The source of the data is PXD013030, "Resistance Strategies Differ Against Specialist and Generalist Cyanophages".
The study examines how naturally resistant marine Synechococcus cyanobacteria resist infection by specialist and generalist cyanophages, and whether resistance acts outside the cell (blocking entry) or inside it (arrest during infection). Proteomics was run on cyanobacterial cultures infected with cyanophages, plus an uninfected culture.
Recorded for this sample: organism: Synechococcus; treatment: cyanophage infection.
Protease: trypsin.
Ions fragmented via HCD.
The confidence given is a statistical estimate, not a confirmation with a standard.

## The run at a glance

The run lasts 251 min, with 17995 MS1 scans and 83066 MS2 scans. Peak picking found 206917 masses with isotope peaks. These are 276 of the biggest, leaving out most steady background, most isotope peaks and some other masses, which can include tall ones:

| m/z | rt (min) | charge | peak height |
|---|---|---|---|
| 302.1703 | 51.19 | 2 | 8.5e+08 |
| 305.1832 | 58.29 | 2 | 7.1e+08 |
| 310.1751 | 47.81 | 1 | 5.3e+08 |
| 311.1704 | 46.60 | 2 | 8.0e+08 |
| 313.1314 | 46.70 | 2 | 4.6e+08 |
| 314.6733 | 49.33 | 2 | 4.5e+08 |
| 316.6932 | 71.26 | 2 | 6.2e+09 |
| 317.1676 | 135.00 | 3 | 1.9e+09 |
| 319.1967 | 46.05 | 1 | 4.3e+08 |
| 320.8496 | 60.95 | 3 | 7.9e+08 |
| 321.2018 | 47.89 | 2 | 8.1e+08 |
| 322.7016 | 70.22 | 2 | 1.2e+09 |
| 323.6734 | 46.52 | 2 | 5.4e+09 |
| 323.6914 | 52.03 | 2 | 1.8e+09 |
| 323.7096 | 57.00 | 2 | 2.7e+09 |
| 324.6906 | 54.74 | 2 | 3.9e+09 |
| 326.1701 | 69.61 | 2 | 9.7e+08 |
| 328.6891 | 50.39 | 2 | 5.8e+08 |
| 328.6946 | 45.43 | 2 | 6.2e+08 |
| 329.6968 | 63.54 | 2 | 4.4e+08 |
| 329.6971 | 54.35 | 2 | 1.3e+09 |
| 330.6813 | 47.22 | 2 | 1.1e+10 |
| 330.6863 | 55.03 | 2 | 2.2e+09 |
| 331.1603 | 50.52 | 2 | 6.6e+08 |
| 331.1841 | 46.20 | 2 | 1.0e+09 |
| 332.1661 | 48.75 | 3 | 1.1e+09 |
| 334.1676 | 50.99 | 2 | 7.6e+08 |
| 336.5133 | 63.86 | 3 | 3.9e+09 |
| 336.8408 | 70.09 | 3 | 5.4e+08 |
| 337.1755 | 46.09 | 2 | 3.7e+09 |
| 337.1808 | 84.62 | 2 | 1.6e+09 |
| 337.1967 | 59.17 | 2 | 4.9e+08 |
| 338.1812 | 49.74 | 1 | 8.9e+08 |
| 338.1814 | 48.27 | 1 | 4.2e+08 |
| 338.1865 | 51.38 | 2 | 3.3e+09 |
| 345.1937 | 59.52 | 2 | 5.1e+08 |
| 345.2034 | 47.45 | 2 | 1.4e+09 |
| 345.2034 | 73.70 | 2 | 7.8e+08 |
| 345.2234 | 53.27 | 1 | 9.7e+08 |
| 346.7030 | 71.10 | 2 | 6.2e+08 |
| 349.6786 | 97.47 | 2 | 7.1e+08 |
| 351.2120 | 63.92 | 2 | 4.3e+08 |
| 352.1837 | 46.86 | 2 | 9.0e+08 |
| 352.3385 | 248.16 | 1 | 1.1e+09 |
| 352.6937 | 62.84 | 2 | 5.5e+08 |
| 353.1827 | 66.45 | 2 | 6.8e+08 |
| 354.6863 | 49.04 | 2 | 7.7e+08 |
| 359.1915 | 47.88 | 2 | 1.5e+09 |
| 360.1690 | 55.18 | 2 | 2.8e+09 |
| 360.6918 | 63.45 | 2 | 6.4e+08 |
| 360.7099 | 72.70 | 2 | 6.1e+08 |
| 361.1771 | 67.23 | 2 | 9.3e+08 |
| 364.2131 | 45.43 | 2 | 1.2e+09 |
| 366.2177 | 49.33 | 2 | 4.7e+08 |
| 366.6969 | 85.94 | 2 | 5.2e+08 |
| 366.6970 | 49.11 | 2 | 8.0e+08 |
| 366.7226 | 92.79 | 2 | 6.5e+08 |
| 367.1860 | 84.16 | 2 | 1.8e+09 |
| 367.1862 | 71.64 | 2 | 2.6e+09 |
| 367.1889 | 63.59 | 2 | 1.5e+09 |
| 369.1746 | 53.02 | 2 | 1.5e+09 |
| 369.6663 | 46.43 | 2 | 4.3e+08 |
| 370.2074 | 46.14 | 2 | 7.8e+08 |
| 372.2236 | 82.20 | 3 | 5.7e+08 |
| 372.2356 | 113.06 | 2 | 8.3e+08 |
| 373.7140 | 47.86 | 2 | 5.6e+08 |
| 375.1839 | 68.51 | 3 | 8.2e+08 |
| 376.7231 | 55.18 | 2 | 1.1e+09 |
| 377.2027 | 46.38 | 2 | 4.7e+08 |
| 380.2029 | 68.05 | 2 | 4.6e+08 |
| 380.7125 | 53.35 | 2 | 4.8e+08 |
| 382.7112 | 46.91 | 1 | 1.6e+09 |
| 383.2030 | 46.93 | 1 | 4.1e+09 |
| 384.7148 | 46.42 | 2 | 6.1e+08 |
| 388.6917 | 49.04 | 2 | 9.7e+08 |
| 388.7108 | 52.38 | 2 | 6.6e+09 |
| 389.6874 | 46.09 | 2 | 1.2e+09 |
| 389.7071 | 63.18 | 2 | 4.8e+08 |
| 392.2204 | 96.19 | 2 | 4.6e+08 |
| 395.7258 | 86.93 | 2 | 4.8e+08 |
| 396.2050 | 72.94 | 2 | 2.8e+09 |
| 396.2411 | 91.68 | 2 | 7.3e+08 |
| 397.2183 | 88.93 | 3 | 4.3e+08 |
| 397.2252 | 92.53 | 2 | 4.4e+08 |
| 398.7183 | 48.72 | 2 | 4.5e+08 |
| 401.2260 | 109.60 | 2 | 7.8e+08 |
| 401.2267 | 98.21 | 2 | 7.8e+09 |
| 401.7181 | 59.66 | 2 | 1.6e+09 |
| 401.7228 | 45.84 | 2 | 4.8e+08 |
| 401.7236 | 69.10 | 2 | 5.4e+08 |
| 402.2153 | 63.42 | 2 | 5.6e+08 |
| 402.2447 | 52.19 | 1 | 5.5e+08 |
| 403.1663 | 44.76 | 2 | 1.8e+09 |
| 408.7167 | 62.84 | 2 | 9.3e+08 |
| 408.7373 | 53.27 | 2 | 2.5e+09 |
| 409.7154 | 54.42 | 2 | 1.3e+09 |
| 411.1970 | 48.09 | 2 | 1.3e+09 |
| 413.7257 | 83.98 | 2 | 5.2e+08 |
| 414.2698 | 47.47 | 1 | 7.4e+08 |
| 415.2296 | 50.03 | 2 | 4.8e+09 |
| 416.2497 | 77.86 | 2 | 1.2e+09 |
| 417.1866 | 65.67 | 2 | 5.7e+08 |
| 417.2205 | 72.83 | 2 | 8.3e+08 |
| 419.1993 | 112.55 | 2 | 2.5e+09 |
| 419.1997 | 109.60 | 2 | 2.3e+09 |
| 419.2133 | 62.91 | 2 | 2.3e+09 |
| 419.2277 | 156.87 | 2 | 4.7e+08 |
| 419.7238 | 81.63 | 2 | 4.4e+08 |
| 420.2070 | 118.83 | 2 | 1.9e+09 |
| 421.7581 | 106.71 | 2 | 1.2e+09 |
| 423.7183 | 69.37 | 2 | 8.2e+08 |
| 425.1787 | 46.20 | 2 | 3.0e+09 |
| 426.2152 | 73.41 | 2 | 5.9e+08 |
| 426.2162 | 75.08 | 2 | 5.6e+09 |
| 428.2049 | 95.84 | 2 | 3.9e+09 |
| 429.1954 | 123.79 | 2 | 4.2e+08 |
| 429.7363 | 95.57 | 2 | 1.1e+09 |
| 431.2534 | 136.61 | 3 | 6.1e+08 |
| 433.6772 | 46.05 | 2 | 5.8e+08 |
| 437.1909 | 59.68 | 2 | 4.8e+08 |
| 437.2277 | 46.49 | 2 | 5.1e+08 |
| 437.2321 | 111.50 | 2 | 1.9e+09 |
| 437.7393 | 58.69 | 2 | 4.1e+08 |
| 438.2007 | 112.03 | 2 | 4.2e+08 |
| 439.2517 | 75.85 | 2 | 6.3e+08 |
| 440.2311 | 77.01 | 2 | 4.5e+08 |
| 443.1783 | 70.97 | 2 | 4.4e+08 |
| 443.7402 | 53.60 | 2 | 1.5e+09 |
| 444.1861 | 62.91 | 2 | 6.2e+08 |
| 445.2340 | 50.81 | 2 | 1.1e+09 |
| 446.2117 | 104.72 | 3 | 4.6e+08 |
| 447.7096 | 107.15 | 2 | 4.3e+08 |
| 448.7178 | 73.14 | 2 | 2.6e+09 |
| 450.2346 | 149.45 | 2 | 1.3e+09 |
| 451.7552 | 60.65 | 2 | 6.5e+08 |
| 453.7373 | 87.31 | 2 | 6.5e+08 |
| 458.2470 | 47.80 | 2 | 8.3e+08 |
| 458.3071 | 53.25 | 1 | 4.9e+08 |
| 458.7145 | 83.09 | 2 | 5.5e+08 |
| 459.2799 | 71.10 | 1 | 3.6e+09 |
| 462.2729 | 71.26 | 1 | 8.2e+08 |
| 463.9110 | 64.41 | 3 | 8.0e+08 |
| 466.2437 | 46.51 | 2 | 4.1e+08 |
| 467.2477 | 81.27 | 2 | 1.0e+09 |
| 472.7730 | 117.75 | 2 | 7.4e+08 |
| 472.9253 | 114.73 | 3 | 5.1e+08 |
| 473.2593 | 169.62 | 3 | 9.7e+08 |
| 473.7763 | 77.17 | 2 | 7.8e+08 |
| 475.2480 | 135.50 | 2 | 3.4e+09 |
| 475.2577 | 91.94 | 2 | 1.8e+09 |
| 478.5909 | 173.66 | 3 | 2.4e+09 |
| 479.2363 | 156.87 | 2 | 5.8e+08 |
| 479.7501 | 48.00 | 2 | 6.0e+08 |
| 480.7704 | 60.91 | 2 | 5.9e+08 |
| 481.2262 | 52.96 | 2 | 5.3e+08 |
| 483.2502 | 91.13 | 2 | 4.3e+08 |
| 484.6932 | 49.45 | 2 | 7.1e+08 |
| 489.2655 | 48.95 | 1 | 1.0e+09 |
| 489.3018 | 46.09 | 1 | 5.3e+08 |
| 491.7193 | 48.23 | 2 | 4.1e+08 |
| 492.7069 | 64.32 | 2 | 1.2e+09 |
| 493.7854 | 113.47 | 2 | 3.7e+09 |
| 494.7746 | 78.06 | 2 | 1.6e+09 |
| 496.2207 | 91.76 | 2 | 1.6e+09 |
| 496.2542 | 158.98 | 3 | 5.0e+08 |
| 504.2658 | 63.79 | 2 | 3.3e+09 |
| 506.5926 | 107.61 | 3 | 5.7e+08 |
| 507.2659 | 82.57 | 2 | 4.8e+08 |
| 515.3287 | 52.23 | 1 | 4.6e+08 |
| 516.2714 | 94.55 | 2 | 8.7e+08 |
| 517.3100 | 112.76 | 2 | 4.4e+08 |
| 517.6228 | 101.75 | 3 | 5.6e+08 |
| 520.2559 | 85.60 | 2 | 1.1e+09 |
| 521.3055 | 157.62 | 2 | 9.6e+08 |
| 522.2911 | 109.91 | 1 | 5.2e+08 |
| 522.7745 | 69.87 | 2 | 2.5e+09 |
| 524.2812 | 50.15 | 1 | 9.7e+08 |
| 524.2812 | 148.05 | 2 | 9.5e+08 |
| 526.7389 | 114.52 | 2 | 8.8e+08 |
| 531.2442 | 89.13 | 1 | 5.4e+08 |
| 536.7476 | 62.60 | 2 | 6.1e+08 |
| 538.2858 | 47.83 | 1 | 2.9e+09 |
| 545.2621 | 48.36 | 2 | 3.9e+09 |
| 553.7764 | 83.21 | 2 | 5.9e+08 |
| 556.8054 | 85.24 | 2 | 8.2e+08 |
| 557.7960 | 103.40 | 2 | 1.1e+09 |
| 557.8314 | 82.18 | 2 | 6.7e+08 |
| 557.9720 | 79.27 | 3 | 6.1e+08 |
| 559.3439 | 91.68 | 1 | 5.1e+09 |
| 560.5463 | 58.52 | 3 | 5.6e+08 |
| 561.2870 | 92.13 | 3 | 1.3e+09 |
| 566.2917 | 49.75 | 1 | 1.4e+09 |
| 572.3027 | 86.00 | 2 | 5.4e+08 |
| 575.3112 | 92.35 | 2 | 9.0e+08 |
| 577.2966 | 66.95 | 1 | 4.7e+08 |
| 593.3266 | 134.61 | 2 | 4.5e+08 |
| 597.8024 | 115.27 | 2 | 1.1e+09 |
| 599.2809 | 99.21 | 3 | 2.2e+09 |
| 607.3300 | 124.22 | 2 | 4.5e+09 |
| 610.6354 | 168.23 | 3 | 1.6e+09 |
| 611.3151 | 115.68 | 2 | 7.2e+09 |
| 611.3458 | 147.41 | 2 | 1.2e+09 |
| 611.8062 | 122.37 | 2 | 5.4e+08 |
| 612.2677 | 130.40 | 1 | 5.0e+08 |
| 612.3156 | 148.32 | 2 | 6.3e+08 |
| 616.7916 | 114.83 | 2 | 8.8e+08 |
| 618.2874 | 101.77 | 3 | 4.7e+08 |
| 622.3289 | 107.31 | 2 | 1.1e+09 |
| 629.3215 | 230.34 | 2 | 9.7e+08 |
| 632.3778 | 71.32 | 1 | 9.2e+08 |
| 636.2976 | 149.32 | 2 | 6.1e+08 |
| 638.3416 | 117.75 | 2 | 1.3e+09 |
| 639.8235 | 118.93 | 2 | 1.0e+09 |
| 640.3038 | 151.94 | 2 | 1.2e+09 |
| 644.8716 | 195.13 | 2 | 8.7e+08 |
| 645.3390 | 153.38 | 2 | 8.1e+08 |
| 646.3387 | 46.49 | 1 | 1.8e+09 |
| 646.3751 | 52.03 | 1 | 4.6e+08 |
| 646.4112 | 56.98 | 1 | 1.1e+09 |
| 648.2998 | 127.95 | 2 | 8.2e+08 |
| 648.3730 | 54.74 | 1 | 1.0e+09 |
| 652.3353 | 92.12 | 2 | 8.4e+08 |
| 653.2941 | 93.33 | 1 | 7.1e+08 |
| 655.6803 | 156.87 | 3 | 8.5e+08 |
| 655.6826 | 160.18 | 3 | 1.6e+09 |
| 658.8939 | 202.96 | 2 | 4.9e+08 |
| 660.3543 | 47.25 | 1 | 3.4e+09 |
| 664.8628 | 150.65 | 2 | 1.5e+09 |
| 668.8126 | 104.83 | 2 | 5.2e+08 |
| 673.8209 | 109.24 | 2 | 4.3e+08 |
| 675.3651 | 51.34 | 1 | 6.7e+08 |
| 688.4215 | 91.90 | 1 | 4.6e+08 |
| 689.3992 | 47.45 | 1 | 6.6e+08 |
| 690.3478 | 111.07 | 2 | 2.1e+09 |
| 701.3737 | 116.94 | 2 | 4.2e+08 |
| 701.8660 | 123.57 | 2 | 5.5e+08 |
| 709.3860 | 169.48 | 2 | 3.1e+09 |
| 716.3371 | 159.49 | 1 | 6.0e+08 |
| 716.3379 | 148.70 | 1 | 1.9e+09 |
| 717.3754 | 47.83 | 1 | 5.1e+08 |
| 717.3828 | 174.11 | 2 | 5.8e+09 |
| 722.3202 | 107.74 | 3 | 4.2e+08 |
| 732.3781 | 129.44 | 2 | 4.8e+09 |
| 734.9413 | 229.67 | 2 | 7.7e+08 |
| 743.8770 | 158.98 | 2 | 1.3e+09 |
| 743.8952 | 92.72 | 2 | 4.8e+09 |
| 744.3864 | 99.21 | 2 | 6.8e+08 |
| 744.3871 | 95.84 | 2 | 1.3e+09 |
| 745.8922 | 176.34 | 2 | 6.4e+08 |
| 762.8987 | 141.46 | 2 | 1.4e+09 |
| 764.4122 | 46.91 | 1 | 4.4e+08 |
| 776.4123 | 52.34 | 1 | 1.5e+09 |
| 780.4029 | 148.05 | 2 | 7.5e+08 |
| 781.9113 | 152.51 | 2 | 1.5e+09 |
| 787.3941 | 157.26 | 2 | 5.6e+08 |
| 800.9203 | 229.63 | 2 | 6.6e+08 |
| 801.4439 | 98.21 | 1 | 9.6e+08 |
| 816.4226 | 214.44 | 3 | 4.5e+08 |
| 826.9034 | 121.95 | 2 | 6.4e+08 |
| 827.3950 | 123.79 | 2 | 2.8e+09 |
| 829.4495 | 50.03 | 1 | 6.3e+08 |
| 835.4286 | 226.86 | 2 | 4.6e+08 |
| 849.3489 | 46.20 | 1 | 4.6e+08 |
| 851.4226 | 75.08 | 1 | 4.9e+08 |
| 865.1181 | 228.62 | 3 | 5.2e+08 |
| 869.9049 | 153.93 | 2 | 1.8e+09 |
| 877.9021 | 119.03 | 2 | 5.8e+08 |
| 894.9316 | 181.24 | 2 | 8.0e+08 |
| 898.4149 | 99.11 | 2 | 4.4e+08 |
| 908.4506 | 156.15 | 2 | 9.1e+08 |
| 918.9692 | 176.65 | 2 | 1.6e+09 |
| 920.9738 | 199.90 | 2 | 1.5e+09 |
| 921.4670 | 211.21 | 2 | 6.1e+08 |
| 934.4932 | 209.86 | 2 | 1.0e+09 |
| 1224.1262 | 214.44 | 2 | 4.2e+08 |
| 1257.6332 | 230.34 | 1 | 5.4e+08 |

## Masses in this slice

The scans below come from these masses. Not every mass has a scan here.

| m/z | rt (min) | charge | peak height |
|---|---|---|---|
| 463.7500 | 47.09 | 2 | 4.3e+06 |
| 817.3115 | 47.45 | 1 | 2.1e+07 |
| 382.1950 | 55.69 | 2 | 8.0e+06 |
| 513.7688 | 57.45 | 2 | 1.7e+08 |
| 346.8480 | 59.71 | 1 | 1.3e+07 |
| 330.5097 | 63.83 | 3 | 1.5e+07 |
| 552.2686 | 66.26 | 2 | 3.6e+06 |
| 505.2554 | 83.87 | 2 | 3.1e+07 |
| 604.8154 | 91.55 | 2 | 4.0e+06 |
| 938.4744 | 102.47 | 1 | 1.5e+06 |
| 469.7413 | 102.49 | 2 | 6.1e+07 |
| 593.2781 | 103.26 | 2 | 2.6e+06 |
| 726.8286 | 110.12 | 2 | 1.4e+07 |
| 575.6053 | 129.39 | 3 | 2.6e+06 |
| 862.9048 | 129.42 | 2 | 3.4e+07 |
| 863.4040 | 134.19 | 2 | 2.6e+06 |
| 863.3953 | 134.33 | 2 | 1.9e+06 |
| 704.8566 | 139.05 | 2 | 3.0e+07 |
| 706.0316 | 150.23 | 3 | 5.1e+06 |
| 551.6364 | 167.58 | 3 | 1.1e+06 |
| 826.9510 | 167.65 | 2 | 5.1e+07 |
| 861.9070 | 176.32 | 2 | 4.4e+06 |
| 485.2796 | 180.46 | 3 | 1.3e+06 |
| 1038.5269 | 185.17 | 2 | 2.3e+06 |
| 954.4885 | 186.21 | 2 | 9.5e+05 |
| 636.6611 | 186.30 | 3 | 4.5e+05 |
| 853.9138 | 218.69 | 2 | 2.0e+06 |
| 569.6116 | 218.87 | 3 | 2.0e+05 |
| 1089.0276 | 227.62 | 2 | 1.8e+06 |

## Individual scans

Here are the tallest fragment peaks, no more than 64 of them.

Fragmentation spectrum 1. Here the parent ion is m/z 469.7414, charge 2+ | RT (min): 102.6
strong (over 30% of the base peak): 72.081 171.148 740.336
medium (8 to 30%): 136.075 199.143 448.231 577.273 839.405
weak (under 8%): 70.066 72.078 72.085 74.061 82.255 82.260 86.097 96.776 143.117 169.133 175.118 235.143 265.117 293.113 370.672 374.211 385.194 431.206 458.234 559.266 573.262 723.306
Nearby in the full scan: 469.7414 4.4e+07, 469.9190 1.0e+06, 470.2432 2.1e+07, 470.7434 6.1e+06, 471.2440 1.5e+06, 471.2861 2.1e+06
Peaks accounted for:
175.118 y1
448.231 y3
577.273 y4
740.336 y5
370.672 y5 2+
839.405 y6
199.143 b2
431.206 y3-NH3
559.266 y4-H2O
723.306 y5-NH3
171.148 a2
265.117 int YE-CO
293.113 int YE
72.081 Imm-V
86.097 Imm-L/I
136.075 Imm-Y
Leading candidate: VVYEC(cam)LR
Estimated confidence: 99%
Competing matches: none

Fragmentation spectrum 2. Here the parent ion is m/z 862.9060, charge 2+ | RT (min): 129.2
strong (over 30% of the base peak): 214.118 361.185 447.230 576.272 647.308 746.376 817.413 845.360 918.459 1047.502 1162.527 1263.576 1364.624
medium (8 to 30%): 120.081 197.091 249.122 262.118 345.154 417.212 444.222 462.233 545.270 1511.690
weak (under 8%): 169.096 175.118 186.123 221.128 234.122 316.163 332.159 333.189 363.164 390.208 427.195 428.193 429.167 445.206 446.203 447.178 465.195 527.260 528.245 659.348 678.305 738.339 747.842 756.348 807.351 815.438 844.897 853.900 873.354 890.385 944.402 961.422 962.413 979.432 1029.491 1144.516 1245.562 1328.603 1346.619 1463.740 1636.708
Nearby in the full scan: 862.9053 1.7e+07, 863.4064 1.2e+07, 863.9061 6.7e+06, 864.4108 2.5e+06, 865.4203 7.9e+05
Peaks accounted for:
175.118 y1
333.189 y3
390.208 y4
447.230 y5
576.272 y6
647.308 y7
746.376 y8
817.413 y9
918.459 y10
1047.502 y11
1162.527 y12
1263.576 y13
1364.624 y14
1511.690 y15
756.348 y15 2+
214.118 b2
361.185 b3
462.233 b4
678.305 b6
807.351 b7
979.432 b9
316.163 y3-NH3
1029.491 y11-H2O
1144.516 y12-H2O
1245.562 y13-H2O
1346.619 y14-H2O
747.842 y15-NH3 2+
197.091 b2-NH3
444.222 b4-H2O
445.206 b4-NH3
545.270 b5-H2O
890.385 b8-H2O
961.422 b9-H2O
962.413 b9-NH3
186.123 a2
853.900 prec-H2O 2+
221.128 int FT-CO
234.122 int NF-CO
249.122 int FT
262.118 int NF
345.154 int NFT-H2O
363.164 int NFT
465.195 int FTTD
120.081 Imm-F
Leading candidate: VNFTTDETAVAEGGSAR
Estimated confidence: 99%
Competing matches: none

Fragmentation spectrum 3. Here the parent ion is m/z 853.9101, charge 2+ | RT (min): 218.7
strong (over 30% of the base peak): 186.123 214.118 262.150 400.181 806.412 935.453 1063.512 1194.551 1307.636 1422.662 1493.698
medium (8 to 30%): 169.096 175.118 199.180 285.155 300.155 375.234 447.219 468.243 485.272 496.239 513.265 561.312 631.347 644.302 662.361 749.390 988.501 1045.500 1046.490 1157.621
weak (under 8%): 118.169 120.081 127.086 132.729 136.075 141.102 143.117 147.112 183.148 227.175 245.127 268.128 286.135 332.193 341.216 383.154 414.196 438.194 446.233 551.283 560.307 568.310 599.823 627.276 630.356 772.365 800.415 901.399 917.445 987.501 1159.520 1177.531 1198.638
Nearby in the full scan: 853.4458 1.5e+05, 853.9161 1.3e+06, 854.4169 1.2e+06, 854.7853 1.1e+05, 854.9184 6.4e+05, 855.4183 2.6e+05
Peaks accounted for:
175.118 y1
262.150 y2
375.234 y3
561.312 y4
662.361 y5
749.390 y6
806.412 y7
935.453 y8
1063.512 y9
1194.551 y10
1307.636 y11
1422.662 y12
1493.698 y13
214.118 b2
285.155 b3
400.181 b4
513.265 b5
644.302 b6
772.365 b7
901.399 b8
917.445 y8-H2O
1045.500 y9-H2O
1046.490 y9-NH3
1177.531 y10-NH3
268.128 b3-NH3
383.154 b4-NH3
496.239 b5-NH3
627.276 b6-NH3
186.123 a2
485.272 a5
300.155 int ADL
Leading candidate: NVADLMQEGSTWLSR
Estimated confidence: 99%
Competing matches: none

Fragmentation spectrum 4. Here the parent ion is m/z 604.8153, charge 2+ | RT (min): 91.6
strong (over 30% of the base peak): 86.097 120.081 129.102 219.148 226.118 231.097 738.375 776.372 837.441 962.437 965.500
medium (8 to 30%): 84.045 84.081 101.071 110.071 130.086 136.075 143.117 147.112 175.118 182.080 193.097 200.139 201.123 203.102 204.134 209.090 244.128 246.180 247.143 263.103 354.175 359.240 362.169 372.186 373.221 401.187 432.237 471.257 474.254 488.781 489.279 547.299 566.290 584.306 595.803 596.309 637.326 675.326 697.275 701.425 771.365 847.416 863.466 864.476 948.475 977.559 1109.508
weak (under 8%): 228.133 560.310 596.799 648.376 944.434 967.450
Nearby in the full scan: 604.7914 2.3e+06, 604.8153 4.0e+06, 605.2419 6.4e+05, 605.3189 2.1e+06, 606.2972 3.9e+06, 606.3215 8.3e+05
Peaks accounted for:
175.118 y1
359.240 y3
637.326 y5
738.375 y6
837.441 y7
965.500 y8
547.299 y9 2+
244.128 b2
372.186 b3
471.257 b4
948.475 y8-NH3
226.118 b2-H2O
354.175 b3-H2O
595.803 prec-H2O 2+
84.045 Imm-Q-NH3
84.081 Imm-K-NH3
86.097 Imm-L/I
101.071 Imm-Q
136.075 Imm-Y
Leading candidate: DKQVTYDLAR
Estimated confidence: 99%
Competing matches: none

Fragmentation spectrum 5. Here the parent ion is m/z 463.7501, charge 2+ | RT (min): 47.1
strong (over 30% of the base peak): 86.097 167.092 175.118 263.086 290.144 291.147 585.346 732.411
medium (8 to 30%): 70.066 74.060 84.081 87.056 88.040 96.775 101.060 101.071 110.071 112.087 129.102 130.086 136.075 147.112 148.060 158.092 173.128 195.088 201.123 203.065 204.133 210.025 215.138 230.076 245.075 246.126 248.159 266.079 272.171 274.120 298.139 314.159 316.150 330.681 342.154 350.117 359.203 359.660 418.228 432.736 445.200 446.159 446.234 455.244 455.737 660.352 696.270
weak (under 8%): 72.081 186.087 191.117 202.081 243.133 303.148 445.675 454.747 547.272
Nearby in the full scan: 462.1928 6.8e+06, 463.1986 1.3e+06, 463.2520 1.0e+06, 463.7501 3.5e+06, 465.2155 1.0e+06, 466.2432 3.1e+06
Peaks accounted for:
175.118 y1
585.346 y5
732.411 y6
342.154 b2
158.092 y1-NH3
167.092 a1
314.159 a2
454.747 prec-H2O 2+
455.244 prec-NH3 2+
70.066 Imm-P
84.081 Imm-K-NH3
87.056 Imm-N
110.071 Imm-H
112.087 Imm-R-NH3
Leading candidate: H(cam)FNKPAR
Estimated confidence: 50%
Competing matches: (cam)-HFNKPAR (15%); something unlisted (35%)

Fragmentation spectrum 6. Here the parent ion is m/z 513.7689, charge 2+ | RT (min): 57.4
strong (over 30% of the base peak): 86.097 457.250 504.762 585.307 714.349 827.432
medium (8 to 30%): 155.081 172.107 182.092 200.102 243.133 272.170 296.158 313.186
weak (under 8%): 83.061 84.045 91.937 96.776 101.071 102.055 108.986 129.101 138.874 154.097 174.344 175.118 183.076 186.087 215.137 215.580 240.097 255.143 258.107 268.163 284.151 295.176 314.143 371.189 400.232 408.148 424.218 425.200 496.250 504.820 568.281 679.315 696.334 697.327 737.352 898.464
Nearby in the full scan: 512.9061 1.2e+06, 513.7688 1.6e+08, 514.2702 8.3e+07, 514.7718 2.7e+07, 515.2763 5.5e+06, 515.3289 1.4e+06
Peaks accounted for:
175.118 y1
272.170 y2
400.232 y3
457.250 y4
585.307 y5
714.349 y6
827.432 y7
898.464 y8
200.102 b2
313.186 b3
255.143 y2-NH3
568.281 y5-NH3
696.334 y6-H2O
697.327 y6-NH3
182.092 b2-H2O
183.076 b2-NH3
295.176 b3-H2O
296.158 b3-NH3
424.218 b4-H2O
425.200 b4-NH3
737.352 b7-H2O
101.071 a1
172.107 a2
504.762 prec-H2O 2+
186.087 int QG
215.137 int LE-CO
240.097 int EQ-H2O
243.133 int LE
258.107 int EQ
314.143 int QGQ
371.189 int LEQ
84.045 Imm-E-H2O
86.097 Imm-L/I
102.055 Imm-E
Leading candidate: QALEQGQPR
Estimated confidence: 99%
Competing matches: none

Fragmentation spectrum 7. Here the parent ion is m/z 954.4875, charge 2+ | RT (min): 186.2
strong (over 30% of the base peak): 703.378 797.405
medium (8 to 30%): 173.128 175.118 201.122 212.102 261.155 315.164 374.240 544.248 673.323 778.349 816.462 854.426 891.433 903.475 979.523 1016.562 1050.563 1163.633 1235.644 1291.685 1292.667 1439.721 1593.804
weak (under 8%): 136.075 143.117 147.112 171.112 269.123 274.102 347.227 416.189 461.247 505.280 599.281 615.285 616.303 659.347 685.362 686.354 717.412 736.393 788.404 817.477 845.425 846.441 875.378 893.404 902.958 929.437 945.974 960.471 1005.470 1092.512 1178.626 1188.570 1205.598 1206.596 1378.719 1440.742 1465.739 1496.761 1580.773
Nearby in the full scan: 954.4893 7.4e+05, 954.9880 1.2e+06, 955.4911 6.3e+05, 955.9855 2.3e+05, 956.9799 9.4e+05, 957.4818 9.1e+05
Peaks accounted for:
147.112 y1
261.155 y2
374.240 y3
505.280 y4
703.378 y6
816.462 y7
979.523 y8
1050.563 y9
1178.626 y10
1235.644 y11
1292.667 y12
1439.721 y13
1496.761 y14
1593.804 y15
797.405 y15 2+
854.426 y16 2+
201.122 b2
315.164 b3
616.303 b6
673.323 b7
929.437 b10
1092.512 b11
1205.598 b12
685.362 y6-H2O
686.354 y6-NH3
788.404 y15-H2O 2+
845.425 y16-H2O 2+
599.281 b6-NH3
1188.570 b12-NH3
173.128 a2
945.974 prec-NH3 2+
212.102 int NP
269.123 int NPG
416.189 int NPGF
544.248 int PGFGGQ
136.075 Imm-Y
1206.596 b12 isotope
Leading candidate: TVNPGFGGQAYIPTMLNK
Estimated confidence: 99%
Competing matches: none

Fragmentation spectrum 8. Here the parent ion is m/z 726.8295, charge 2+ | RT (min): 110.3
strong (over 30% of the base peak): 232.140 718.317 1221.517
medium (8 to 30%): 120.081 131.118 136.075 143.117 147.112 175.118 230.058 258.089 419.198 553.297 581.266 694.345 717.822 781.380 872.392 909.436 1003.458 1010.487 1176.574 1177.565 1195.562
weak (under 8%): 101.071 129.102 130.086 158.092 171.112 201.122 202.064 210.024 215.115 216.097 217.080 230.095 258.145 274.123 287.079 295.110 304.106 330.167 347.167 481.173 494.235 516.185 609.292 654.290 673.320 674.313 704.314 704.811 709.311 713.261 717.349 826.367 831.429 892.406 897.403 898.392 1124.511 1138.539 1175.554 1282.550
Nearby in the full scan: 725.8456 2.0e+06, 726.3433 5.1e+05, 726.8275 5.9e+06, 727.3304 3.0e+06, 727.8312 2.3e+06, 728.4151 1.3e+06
Peaks accounted for: nothing assigned
Leading candidate: no peptide assigned

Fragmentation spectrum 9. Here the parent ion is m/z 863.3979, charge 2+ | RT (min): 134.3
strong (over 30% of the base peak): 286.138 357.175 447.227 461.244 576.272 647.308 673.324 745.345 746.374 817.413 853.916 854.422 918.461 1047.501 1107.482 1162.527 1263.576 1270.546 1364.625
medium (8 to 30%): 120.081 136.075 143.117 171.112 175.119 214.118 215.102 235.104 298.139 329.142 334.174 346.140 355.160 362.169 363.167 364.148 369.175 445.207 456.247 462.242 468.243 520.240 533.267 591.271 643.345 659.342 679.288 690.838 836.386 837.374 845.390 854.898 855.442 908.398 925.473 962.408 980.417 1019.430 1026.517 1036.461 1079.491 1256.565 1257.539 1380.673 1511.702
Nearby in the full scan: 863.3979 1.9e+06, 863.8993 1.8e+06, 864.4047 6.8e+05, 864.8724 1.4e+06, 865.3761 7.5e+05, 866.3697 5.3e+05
Against scan 2, this peptide measures about 0.98 Da heavier. Recurring here: scan 2's y8, y9, y10, y11, y12, y13, y14 and y15. Shifted by that mass: scan 2's b2 to 215.102, b3 to 362.169, b6 to 679.288, b9 to 980.417.
Peaks accounted for:
175.119 y1
447.227 y5
576.272 y6
647.308 y7
746.374 y8
817.413 y9
918.461 y10
1047.501 y11
1162.527 y12
1263.576 y13
1364.625 y14
1511.702 y15
215.102 b2
362.169 b3
679.288 b6
980.417 b9
1079.491 b10
445.207 b4-H2O
962.408 b9-H2O
334.174 a3
143.117 int AV-CO
171.112 int AV
346.140 int N(deam)FT-H2O
357.175 int VAEG
364.148 int N(deam)FT
120.081 Imm-F
Leading candidate: VN(deam)FTTDETAVAEGGSAR
Estimated confidence: 95%
Competing matches: none

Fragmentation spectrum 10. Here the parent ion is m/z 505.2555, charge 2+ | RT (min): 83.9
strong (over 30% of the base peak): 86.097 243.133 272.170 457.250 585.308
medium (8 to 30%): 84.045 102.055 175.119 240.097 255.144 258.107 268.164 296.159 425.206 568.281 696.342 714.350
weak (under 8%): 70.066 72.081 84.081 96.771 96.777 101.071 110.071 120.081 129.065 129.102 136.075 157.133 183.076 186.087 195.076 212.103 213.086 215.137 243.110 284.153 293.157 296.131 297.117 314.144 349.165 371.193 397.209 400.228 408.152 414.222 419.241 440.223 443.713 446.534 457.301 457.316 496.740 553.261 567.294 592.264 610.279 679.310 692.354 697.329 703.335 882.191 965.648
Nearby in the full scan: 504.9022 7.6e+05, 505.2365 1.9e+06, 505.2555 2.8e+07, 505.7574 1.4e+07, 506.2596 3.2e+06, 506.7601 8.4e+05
Relative to scan 6, the neutral mass is about 17.03 Da lighter. The peaks in common include scan 6's y1, y2, y3, y4, y5 and y6. Moved by the same mass: scan 6's b2 to 183.076, b3 to 296.159.
Peaks accounted for:
175.119 y1
272.170 y2
400.228 y3
457.250 y4
585.308 y5
293.157 y5 2+
714.350 y6
414.222 y7 2+
183.076 b2
296.159 b3
425.206 b4
553.261 b5
610.279 b6
255.144 y2-NH3
440.223 y4-NH3
568.281 y5-NH3
696.342 y6-H2O
697.329 y6-NH3
349.165 y6-NH3 2+
84.045 a1
268.164 a3
397.209 a4
496.740 prec-NH3 2+
186.087 int QG
215.137 int LE-CO
240.097 int EQ-H2O
243.133 int LE
258.107 int EQ
314.144 int QGQ
371.193 int LEQ
70.066 Imm-P
86.097 Imm-L/I
101.071 Imm-Q
102.055 Imm-E
Leading candidate: (pyro)-QALEQGQPR
Estimated confidence: 99%
Competing matches: none

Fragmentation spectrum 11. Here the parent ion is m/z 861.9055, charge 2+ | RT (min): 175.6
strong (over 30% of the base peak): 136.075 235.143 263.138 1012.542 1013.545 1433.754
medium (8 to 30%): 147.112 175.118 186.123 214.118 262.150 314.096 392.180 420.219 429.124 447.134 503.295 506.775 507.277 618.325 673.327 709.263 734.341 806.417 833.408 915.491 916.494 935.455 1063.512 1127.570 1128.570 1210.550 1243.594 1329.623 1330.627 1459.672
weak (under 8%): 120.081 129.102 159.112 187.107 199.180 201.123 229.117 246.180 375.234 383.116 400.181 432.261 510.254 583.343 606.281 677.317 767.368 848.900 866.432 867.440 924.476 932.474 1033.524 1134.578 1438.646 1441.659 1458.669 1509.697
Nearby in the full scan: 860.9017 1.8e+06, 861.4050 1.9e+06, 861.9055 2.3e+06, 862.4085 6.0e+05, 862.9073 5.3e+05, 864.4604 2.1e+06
Against scan 3, the neutral mass is about 15.99 Da heavier. Shared peaks include scan 3's b2, b4, y1, y2, y3, y7, y8 and y9. Moved by the same mass: scan 3's y10 to 1210.550, y12 to 1438.646, y13 to 1509.697.
Peaks accounted for:
175.118 y1
262.150 y2
375.234 y3
806.417 y7
935.455 y8
1063.512 y9
1210.550 y10
1438.646 y12
1509.697 y13
214.118 b2
400.181 b4
186.123 a2
Leading candidate: NVADLM(ox)QEGSTWLSR
Estimated confidence: 90%
Competing matches: none

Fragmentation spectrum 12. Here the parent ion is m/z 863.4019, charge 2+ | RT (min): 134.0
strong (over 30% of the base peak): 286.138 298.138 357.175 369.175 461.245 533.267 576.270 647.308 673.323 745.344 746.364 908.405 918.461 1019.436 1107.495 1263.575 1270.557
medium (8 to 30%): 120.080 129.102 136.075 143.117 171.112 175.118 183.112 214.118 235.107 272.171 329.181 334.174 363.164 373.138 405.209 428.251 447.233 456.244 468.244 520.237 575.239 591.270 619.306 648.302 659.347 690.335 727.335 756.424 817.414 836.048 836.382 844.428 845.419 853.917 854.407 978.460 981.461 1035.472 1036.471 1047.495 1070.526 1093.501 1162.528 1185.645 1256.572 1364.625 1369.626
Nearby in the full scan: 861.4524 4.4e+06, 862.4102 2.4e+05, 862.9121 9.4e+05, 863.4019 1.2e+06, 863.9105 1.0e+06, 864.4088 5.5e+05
Peaks accounted for:
175.118 y1
447.233 y5
576.270 y6
647.308 y7
817.414 y9
918.461 y10
1047.495 y11
1162.528 y12
1263.575 y13
1364.625 y14
214.118 b2
357.175 int VAEG
363.164 int NFT
120.080 Imm-F
Leading candidate: VNFTTDETAVAEGGSAR isolated at M+1
Estimated confidence: 70%
Competing matches: VN(deam)FTTDETAVAEGGSAR (20%); something unlisted (10%)

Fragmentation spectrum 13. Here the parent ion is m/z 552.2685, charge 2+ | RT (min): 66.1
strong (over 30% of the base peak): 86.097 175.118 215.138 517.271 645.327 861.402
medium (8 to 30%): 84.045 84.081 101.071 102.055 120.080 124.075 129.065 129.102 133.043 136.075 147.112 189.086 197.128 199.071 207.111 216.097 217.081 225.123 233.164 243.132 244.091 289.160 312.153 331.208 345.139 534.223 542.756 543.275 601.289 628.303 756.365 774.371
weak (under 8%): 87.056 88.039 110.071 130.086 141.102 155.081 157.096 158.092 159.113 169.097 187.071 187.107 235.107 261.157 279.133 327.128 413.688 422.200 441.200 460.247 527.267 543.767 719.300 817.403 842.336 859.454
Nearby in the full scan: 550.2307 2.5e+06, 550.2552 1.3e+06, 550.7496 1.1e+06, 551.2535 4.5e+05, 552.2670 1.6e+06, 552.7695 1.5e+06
Peaks accounted for:
175.118 y1
331.208 y3
460.247 y4
517.271 y5
645.327 y6
774.371 y7
861.402 y8
243.132 b2
158.092 y1-NH3
628.303 y6-NH3
756.365 y7-H2O
422.200 y8-H2O 2+
225.123 b2-H2O
312.153 b3-H2O
441.200 b4-H2O
102.055 a1
215.138 a2
129.102 int GV-CO
157.096 int GV
187.071 int GE
189.086 int SE-CO
199.071 int SE-H2O
217.081 int SE
244.091 int GEG
327.128 int SEQ-H2O
345.139 int SEQ
84.045 Imm-E-H2O
86.097 Imm-L/I
101.071 Imm-Q
Leading candidate: EISEQGEGVR
Estimated confidence: 99%
Competing matches: none

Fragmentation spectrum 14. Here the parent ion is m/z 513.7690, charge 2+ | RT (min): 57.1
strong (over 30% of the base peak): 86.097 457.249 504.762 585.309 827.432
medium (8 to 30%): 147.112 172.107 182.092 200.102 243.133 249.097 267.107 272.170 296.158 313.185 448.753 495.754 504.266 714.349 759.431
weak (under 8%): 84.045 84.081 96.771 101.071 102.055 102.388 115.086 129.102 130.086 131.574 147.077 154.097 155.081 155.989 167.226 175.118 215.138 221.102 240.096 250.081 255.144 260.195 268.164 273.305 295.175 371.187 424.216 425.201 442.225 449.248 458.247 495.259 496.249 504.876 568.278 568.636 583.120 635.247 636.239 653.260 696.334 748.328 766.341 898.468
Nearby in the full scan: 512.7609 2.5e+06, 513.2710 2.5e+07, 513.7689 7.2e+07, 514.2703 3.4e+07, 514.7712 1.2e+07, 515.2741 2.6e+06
Same precursor as scan 6 and at about the same time. The peaks in common include that scan's b3, y1, y2, y4, y5, y6, y7 and y8.
Peaks accounted for:
175.118 y1
272.170 y2
457.249 y4
585.309 y5
714.349 y6
827.432 y7
898.468 y8
200.102 b2
313.185 b3
442.225 b4
255.144 y2-NH3
568.278 y5-NH3
696.334 y6-H2O
182.092 b2-H2O
295.175 b3-H2O
296.158 b3-NH3
424.216 b4-H2O
425.201 b4-NH3
101.071 a1
172.107 a2
504.762 prec-H2O 2+
215.138 int LE-CO
243.133 int LE
84.045 Imm-E-H2O
86.097 Imm-L/I
102.055 Imm-E
Leading candidate: QALEQGQPR
Estimated confidence: 99%
Competing matches: none

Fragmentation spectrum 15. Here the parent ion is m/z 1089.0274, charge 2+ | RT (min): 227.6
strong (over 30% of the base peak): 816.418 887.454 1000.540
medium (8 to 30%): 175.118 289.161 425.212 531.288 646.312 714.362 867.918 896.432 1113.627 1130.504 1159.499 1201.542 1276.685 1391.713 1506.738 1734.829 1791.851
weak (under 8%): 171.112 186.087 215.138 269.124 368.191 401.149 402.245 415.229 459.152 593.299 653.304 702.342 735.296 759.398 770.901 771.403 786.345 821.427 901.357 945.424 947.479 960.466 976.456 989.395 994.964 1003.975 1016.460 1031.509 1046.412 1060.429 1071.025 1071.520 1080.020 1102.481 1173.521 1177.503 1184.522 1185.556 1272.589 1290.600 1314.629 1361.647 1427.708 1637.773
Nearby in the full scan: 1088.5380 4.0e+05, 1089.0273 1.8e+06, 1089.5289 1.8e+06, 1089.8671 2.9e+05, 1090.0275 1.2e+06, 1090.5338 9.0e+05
Peaks accounted for:
175.118 y1
289.161 y2
402.245 y3
531.288 y4
646.312 y5
759.398 y6
816.418 y7
887.454 y8
1000.540 y9
1113.627 y10
1276.685 y11
1391.713 y12
1506.738 y13
1637.773 y14
1734.829 y15
867.918 y15 2+
1791.851 y16
896.432 y16 2+
1003.975 y19 2+
171.112 b2
786.345 b9
1290.600 b13
1361.647 b14
994.964 y19-H2O 2+
368.191 b5-H2O
425.212 b6-H2O
653.304 b8-H2O
1046.412 b11-H2O
1159.499 b12-H2O
1272.589 b13-H2O
1080.020 prec-H2O 2+
186.087 int AGG
401.149 int GPMD
459.152 int PMDD
735.296 int PMDDYL
Leading candidate: VAGGTGPMDDYLIAGLDEINR
Estimated confidence: 99%
Competing matches: none

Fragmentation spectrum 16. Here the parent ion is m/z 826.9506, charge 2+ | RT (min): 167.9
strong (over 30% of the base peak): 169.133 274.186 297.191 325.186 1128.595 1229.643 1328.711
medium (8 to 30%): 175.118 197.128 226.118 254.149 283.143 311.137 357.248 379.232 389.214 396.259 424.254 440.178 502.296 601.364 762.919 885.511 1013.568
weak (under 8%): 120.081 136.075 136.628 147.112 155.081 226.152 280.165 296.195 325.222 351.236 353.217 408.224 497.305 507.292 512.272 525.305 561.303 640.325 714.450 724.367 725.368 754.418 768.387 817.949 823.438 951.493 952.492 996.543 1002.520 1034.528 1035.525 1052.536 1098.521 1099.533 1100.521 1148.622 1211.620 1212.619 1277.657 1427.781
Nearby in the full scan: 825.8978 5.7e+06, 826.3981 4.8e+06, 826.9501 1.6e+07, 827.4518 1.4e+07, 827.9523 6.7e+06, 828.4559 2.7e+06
Peaks accounted for:
175.118 y1
274.186 y2
389.214 y3
502.296 y4
601.364 y5
714.450 y6
885.511 y8
1013.568 y9
507.292 y9 2+
1128.595 y10
1229.643 y11
1328.711 y12
1427.781 y13
762.919 y14 2+
226.118 b3
325.186 b4
424.254 b5
525.305 b6
640.325 b7
768.387 b8
1052.536 b11
996.543 y9-NH3
1212.619 y11-NH3
1034.528 b11-H2O
297.191 a4
396.259 a5
497.305 a6
817.949 prec-H2O 2+
155.081 int GP
169.133 int PV-CO
197.128 int PV
254.149 int GPV
296.195 int PVV
353.217 int GPVV
512.272 int PVVTD
Leading candidate: AGPVVTDQGNLVLDVR
Estimated confidence: 99%
Competing matches: none

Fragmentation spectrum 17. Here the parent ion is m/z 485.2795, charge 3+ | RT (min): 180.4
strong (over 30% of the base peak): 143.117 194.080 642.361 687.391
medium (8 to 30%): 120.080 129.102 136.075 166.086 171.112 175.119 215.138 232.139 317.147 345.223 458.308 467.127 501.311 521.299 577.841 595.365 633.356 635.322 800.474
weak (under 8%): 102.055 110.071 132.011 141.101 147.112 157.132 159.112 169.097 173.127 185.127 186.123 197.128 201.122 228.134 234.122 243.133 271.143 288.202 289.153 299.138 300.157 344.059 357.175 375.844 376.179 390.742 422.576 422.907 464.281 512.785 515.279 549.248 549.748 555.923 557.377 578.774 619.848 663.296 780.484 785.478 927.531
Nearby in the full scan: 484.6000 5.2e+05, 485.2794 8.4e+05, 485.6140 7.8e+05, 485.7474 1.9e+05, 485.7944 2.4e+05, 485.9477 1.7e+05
Peaks accounted for:
175.119 y1
232.139 y2
345.223 y3
458.308 y4
595.365 y5
780.484 y6
390.742 y6 2+
464.281 y7 2+
521.299 y8 2+
577.841 y9 2+
642.361 y10 2+
171.112 b2
300.157 b3
512.785 y8-NH3 2+
633.356 y10-H2O 2+
143.117 a2
215.138 int IE-CO
228.134 int LN
243.133 int IE
357.175 int ELN
102.055 Imm-E
110.071 Imm-H
120.080 Imm-F
Leading candidate: GIELNFK(cam)HLLGR
Estimated confidence: 90%
Competing matches: none

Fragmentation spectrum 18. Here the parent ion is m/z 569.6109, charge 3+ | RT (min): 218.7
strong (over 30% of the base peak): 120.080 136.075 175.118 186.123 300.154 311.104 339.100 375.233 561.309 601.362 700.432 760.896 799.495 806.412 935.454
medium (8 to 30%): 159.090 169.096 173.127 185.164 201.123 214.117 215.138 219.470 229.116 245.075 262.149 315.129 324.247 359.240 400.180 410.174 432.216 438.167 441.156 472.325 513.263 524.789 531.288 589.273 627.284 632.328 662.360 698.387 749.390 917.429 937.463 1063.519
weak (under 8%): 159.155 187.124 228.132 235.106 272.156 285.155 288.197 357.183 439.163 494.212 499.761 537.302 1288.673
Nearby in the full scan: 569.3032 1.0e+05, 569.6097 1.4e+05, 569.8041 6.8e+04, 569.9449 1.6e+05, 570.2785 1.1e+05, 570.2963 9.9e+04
Same neutral mass as scan 3, at another charge and at about the same time. The peaks in common include scan 3's y2, y3, y4, y5, y6, y7, y8 and y9.
Peaks accounted for:
175.118 y1
262.149 y2
375.233 y3
561.309 y4
662.360 y5
749.390 y6
806.412 y7
935.454 y8
1063.519 y9
214.117 b2
285.155 b3
400.180 b4
513.263 b5
272.156 y4-H2O 2+
589.273 y10-NH3 2+
627.284 b6-NH3
186.123 a2
300.154 int ADL
315.129 int QEG
159.090 Imm-W
Leading candidate: NVADLMQEGSTWLSR
Estimated confidence: 99%
Competing matches: none

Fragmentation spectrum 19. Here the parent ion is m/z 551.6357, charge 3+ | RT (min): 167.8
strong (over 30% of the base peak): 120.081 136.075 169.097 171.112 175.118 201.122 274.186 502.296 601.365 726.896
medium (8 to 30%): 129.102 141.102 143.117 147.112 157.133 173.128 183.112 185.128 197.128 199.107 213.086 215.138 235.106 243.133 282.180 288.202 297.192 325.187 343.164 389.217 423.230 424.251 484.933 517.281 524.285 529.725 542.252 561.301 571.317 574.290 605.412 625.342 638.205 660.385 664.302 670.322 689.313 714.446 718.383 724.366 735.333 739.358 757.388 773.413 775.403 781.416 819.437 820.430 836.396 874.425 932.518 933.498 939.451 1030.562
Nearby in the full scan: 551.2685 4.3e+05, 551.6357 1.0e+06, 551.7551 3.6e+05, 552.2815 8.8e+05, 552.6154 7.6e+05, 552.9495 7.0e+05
Same neutral mass as scan 16, in a different charge state and at about the same time. The peaks in common include that scan's b4, b5, y1, y2, y3, y4, y5 and y6.
Peaks accounted for:
175.118 y1
274.186 y2
389.217 y3
502.296 y4
601.365 y5
714.446 y6
325.187 b4
424.251 b5
939.451 b10
297.192 a4
Leading candidate: AGPVVTDQGNLVLDVR
Estimated confidence: 99%
Competing matches: none

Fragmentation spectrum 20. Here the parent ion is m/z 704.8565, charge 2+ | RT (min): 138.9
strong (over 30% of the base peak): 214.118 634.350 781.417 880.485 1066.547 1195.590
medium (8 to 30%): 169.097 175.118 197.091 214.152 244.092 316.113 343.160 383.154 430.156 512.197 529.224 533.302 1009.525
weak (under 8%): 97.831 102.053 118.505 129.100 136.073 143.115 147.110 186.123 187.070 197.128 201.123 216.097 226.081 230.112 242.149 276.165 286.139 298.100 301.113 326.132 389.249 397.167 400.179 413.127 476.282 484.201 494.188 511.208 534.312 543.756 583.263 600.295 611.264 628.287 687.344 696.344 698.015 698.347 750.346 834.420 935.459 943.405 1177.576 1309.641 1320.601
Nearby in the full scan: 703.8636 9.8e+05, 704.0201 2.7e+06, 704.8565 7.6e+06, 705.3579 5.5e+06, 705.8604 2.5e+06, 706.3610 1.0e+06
Peaks accounted for:
175.118 y1
276.165 y2
389.249 y3
476.282 y4
533.302 y5
634.350 y6
781.417 y7
880.485 y8
1009.525 y9
1066.547 y10
1195.590 y11
1309.641 y12
214.118 b2
343.160 b3
400.179 b4
529.224 b5
628.287 b6
1177.576 y11-H2O
197.091 b2-NH3
326.132 b3-NH3
383.154 b4-NH3
511.208 b5-H2O
512.197 b5-NH3
611.264 b6-NH3
186.123 a2
600.295 a6
696.344 prec-NH3 2+
187.070 int EG
201.123 int SI
216.097 int NE-CO
226.081 int NE-H2O
244.092 int NE
286.139 int GEV
298.100 int EGE-H2O
301.113 int NEG
316.113 int EGE
430.156 int NEGE
102.053 Imm-E
Leading candidate: VNEGEVFTGSITR
Estimated confidence: 99%
Competing matches: none

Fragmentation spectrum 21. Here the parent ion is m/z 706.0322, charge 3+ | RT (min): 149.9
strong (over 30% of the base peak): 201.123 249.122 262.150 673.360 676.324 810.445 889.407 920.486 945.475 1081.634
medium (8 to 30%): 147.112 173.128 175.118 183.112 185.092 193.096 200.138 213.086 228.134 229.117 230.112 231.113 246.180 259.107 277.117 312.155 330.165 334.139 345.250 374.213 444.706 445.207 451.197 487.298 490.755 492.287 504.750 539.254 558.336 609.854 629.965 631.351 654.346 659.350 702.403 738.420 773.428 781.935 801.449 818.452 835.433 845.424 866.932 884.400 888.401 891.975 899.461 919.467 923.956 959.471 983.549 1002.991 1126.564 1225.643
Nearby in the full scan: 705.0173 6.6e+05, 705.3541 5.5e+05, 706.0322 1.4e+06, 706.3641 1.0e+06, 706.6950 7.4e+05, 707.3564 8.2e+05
Peaks accounted for:
147.112 y1
246.180 y2
345.250 y3
173.128 y3 2+
1081.634 y11
609.854 y12 2+
738.420 y15 2+
781.935 y16 2+
810.445 y17 2+
891.975 y18 2+
920.486 y19 2+
277.117 b2
334.139 b3
773.428 y16-NH3 2+
259.107 b2-H2O
249.122 a2
Leading candidate: EFGYGSSGLHPAQQAAAVVVK
Estimated confidence: 99%
Competing matches: none

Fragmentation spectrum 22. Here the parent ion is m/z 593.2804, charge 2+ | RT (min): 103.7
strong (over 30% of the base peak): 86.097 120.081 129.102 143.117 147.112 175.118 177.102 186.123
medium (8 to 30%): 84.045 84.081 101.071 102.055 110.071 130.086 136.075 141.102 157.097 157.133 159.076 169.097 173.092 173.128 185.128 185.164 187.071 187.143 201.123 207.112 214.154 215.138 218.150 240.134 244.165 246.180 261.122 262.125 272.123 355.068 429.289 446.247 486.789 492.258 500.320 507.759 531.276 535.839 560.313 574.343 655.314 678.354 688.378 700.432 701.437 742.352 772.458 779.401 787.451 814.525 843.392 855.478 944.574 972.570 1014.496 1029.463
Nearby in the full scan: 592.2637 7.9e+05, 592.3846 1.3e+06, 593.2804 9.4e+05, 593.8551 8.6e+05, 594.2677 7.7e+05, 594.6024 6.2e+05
Peaks accounted for:
175.118 y1
492.258 y4
742.352 y6
843.392 y7
1029.463 y9
157.097 b2
272.123 b3
678.354 y6-CH4SO
779.401 y7-CH4SO
129.102 a2
136.075 Imm-Y
Leading candidate: GVDATSYVAM(ox)R
Estimated confidence: 99%
Competing matches: none

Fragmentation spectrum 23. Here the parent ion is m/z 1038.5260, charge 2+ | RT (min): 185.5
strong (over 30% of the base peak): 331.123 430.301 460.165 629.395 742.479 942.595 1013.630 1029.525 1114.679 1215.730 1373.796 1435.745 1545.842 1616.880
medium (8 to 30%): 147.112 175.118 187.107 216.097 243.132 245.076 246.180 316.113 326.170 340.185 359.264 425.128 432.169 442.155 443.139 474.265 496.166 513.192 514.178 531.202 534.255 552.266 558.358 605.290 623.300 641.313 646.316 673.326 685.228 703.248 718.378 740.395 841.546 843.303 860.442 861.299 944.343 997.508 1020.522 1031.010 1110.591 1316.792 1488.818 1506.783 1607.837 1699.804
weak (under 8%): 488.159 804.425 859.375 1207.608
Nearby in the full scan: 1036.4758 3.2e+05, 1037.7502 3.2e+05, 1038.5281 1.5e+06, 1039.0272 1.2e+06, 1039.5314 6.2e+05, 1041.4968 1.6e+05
Peaks accounted for:
175.118 y1
474.265 y4
646.316 y6
860.442 y8
997.508 y9
1110.591 y10
1435.745 y13
718.378 y13 2+
1506.783 y14
1607.837 y15
804.425 y15 2+
340.185 b3
641.313 b6
1207.608 y11-H2O
552.266 b5-H2O
623.300 b6-H2O
1699.804 b16-H2O
1029.525 prec-H2O 2+
326.170 int PLD
Leading candidate: EPLETAPLDIHTLGDDALR
Estimated confidence: 90%
Competing matches: none

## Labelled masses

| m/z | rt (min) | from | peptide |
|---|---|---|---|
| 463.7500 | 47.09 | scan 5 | H(cam)FNKPAR (uncertain) |
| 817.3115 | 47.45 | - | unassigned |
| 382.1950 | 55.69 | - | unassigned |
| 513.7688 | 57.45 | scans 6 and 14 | QALEQGQPR |
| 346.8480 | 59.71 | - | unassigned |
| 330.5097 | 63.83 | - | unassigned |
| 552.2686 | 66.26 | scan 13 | EISEQGEGVR |
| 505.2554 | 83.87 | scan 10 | (pyro)-QALEQGQPR |
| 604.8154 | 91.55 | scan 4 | DKQVTYDLAR |
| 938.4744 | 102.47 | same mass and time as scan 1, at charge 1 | VVYEC(cam)LR |
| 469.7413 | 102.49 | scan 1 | VVYEC(cam)LR |
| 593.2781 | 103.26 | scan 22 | GVDATSYVAM(ox)R |
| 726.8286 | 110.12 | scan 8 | unassigned |
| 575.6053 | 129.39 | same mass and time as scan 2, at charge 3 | VNFTTDETAVAEGGSAR |
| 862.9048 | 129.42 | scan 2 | VNFTTDETAVAEGGSAR |
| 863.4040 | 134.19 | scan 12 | VNFTTDETAVAEGGSAR isolated at M+1 (uncertain) |
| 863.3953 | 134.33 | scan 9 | VN(deam)FTTDETAVAEGGSAR |
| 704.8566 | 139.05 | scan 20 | VNEGEVFTGSITR |
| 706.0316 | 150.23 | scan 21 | EFGYGSSGLHPAQQAAAVVVK |
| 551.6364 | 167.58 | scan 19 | AGPVVTDQGNLVLDVR |
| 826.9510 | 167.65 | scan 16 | AGPVVTDQGNLVLDVR |
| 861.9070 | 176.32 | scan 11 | NVADLM(ox)QEGSTWLSR |
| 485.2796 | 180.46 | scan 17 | GIELNFK(cam)HLLGR |
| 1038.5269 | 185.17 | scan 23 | EPLETAPLDIHTLGDDALR |
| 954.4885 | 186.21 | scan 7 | TVNPGFGGQAYIPTMLNK |
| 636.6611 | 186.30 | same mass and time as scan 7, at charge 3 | TVNPGFGGQAYIPTMLNK |
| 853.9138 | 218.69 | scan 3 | NVADLMQEGSTWLSR |
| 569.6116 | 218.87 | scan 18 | NVADLMQEGSTWLSR |
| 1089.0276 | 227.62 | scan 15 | VAGGTGPMDDYLIAGLDEINR |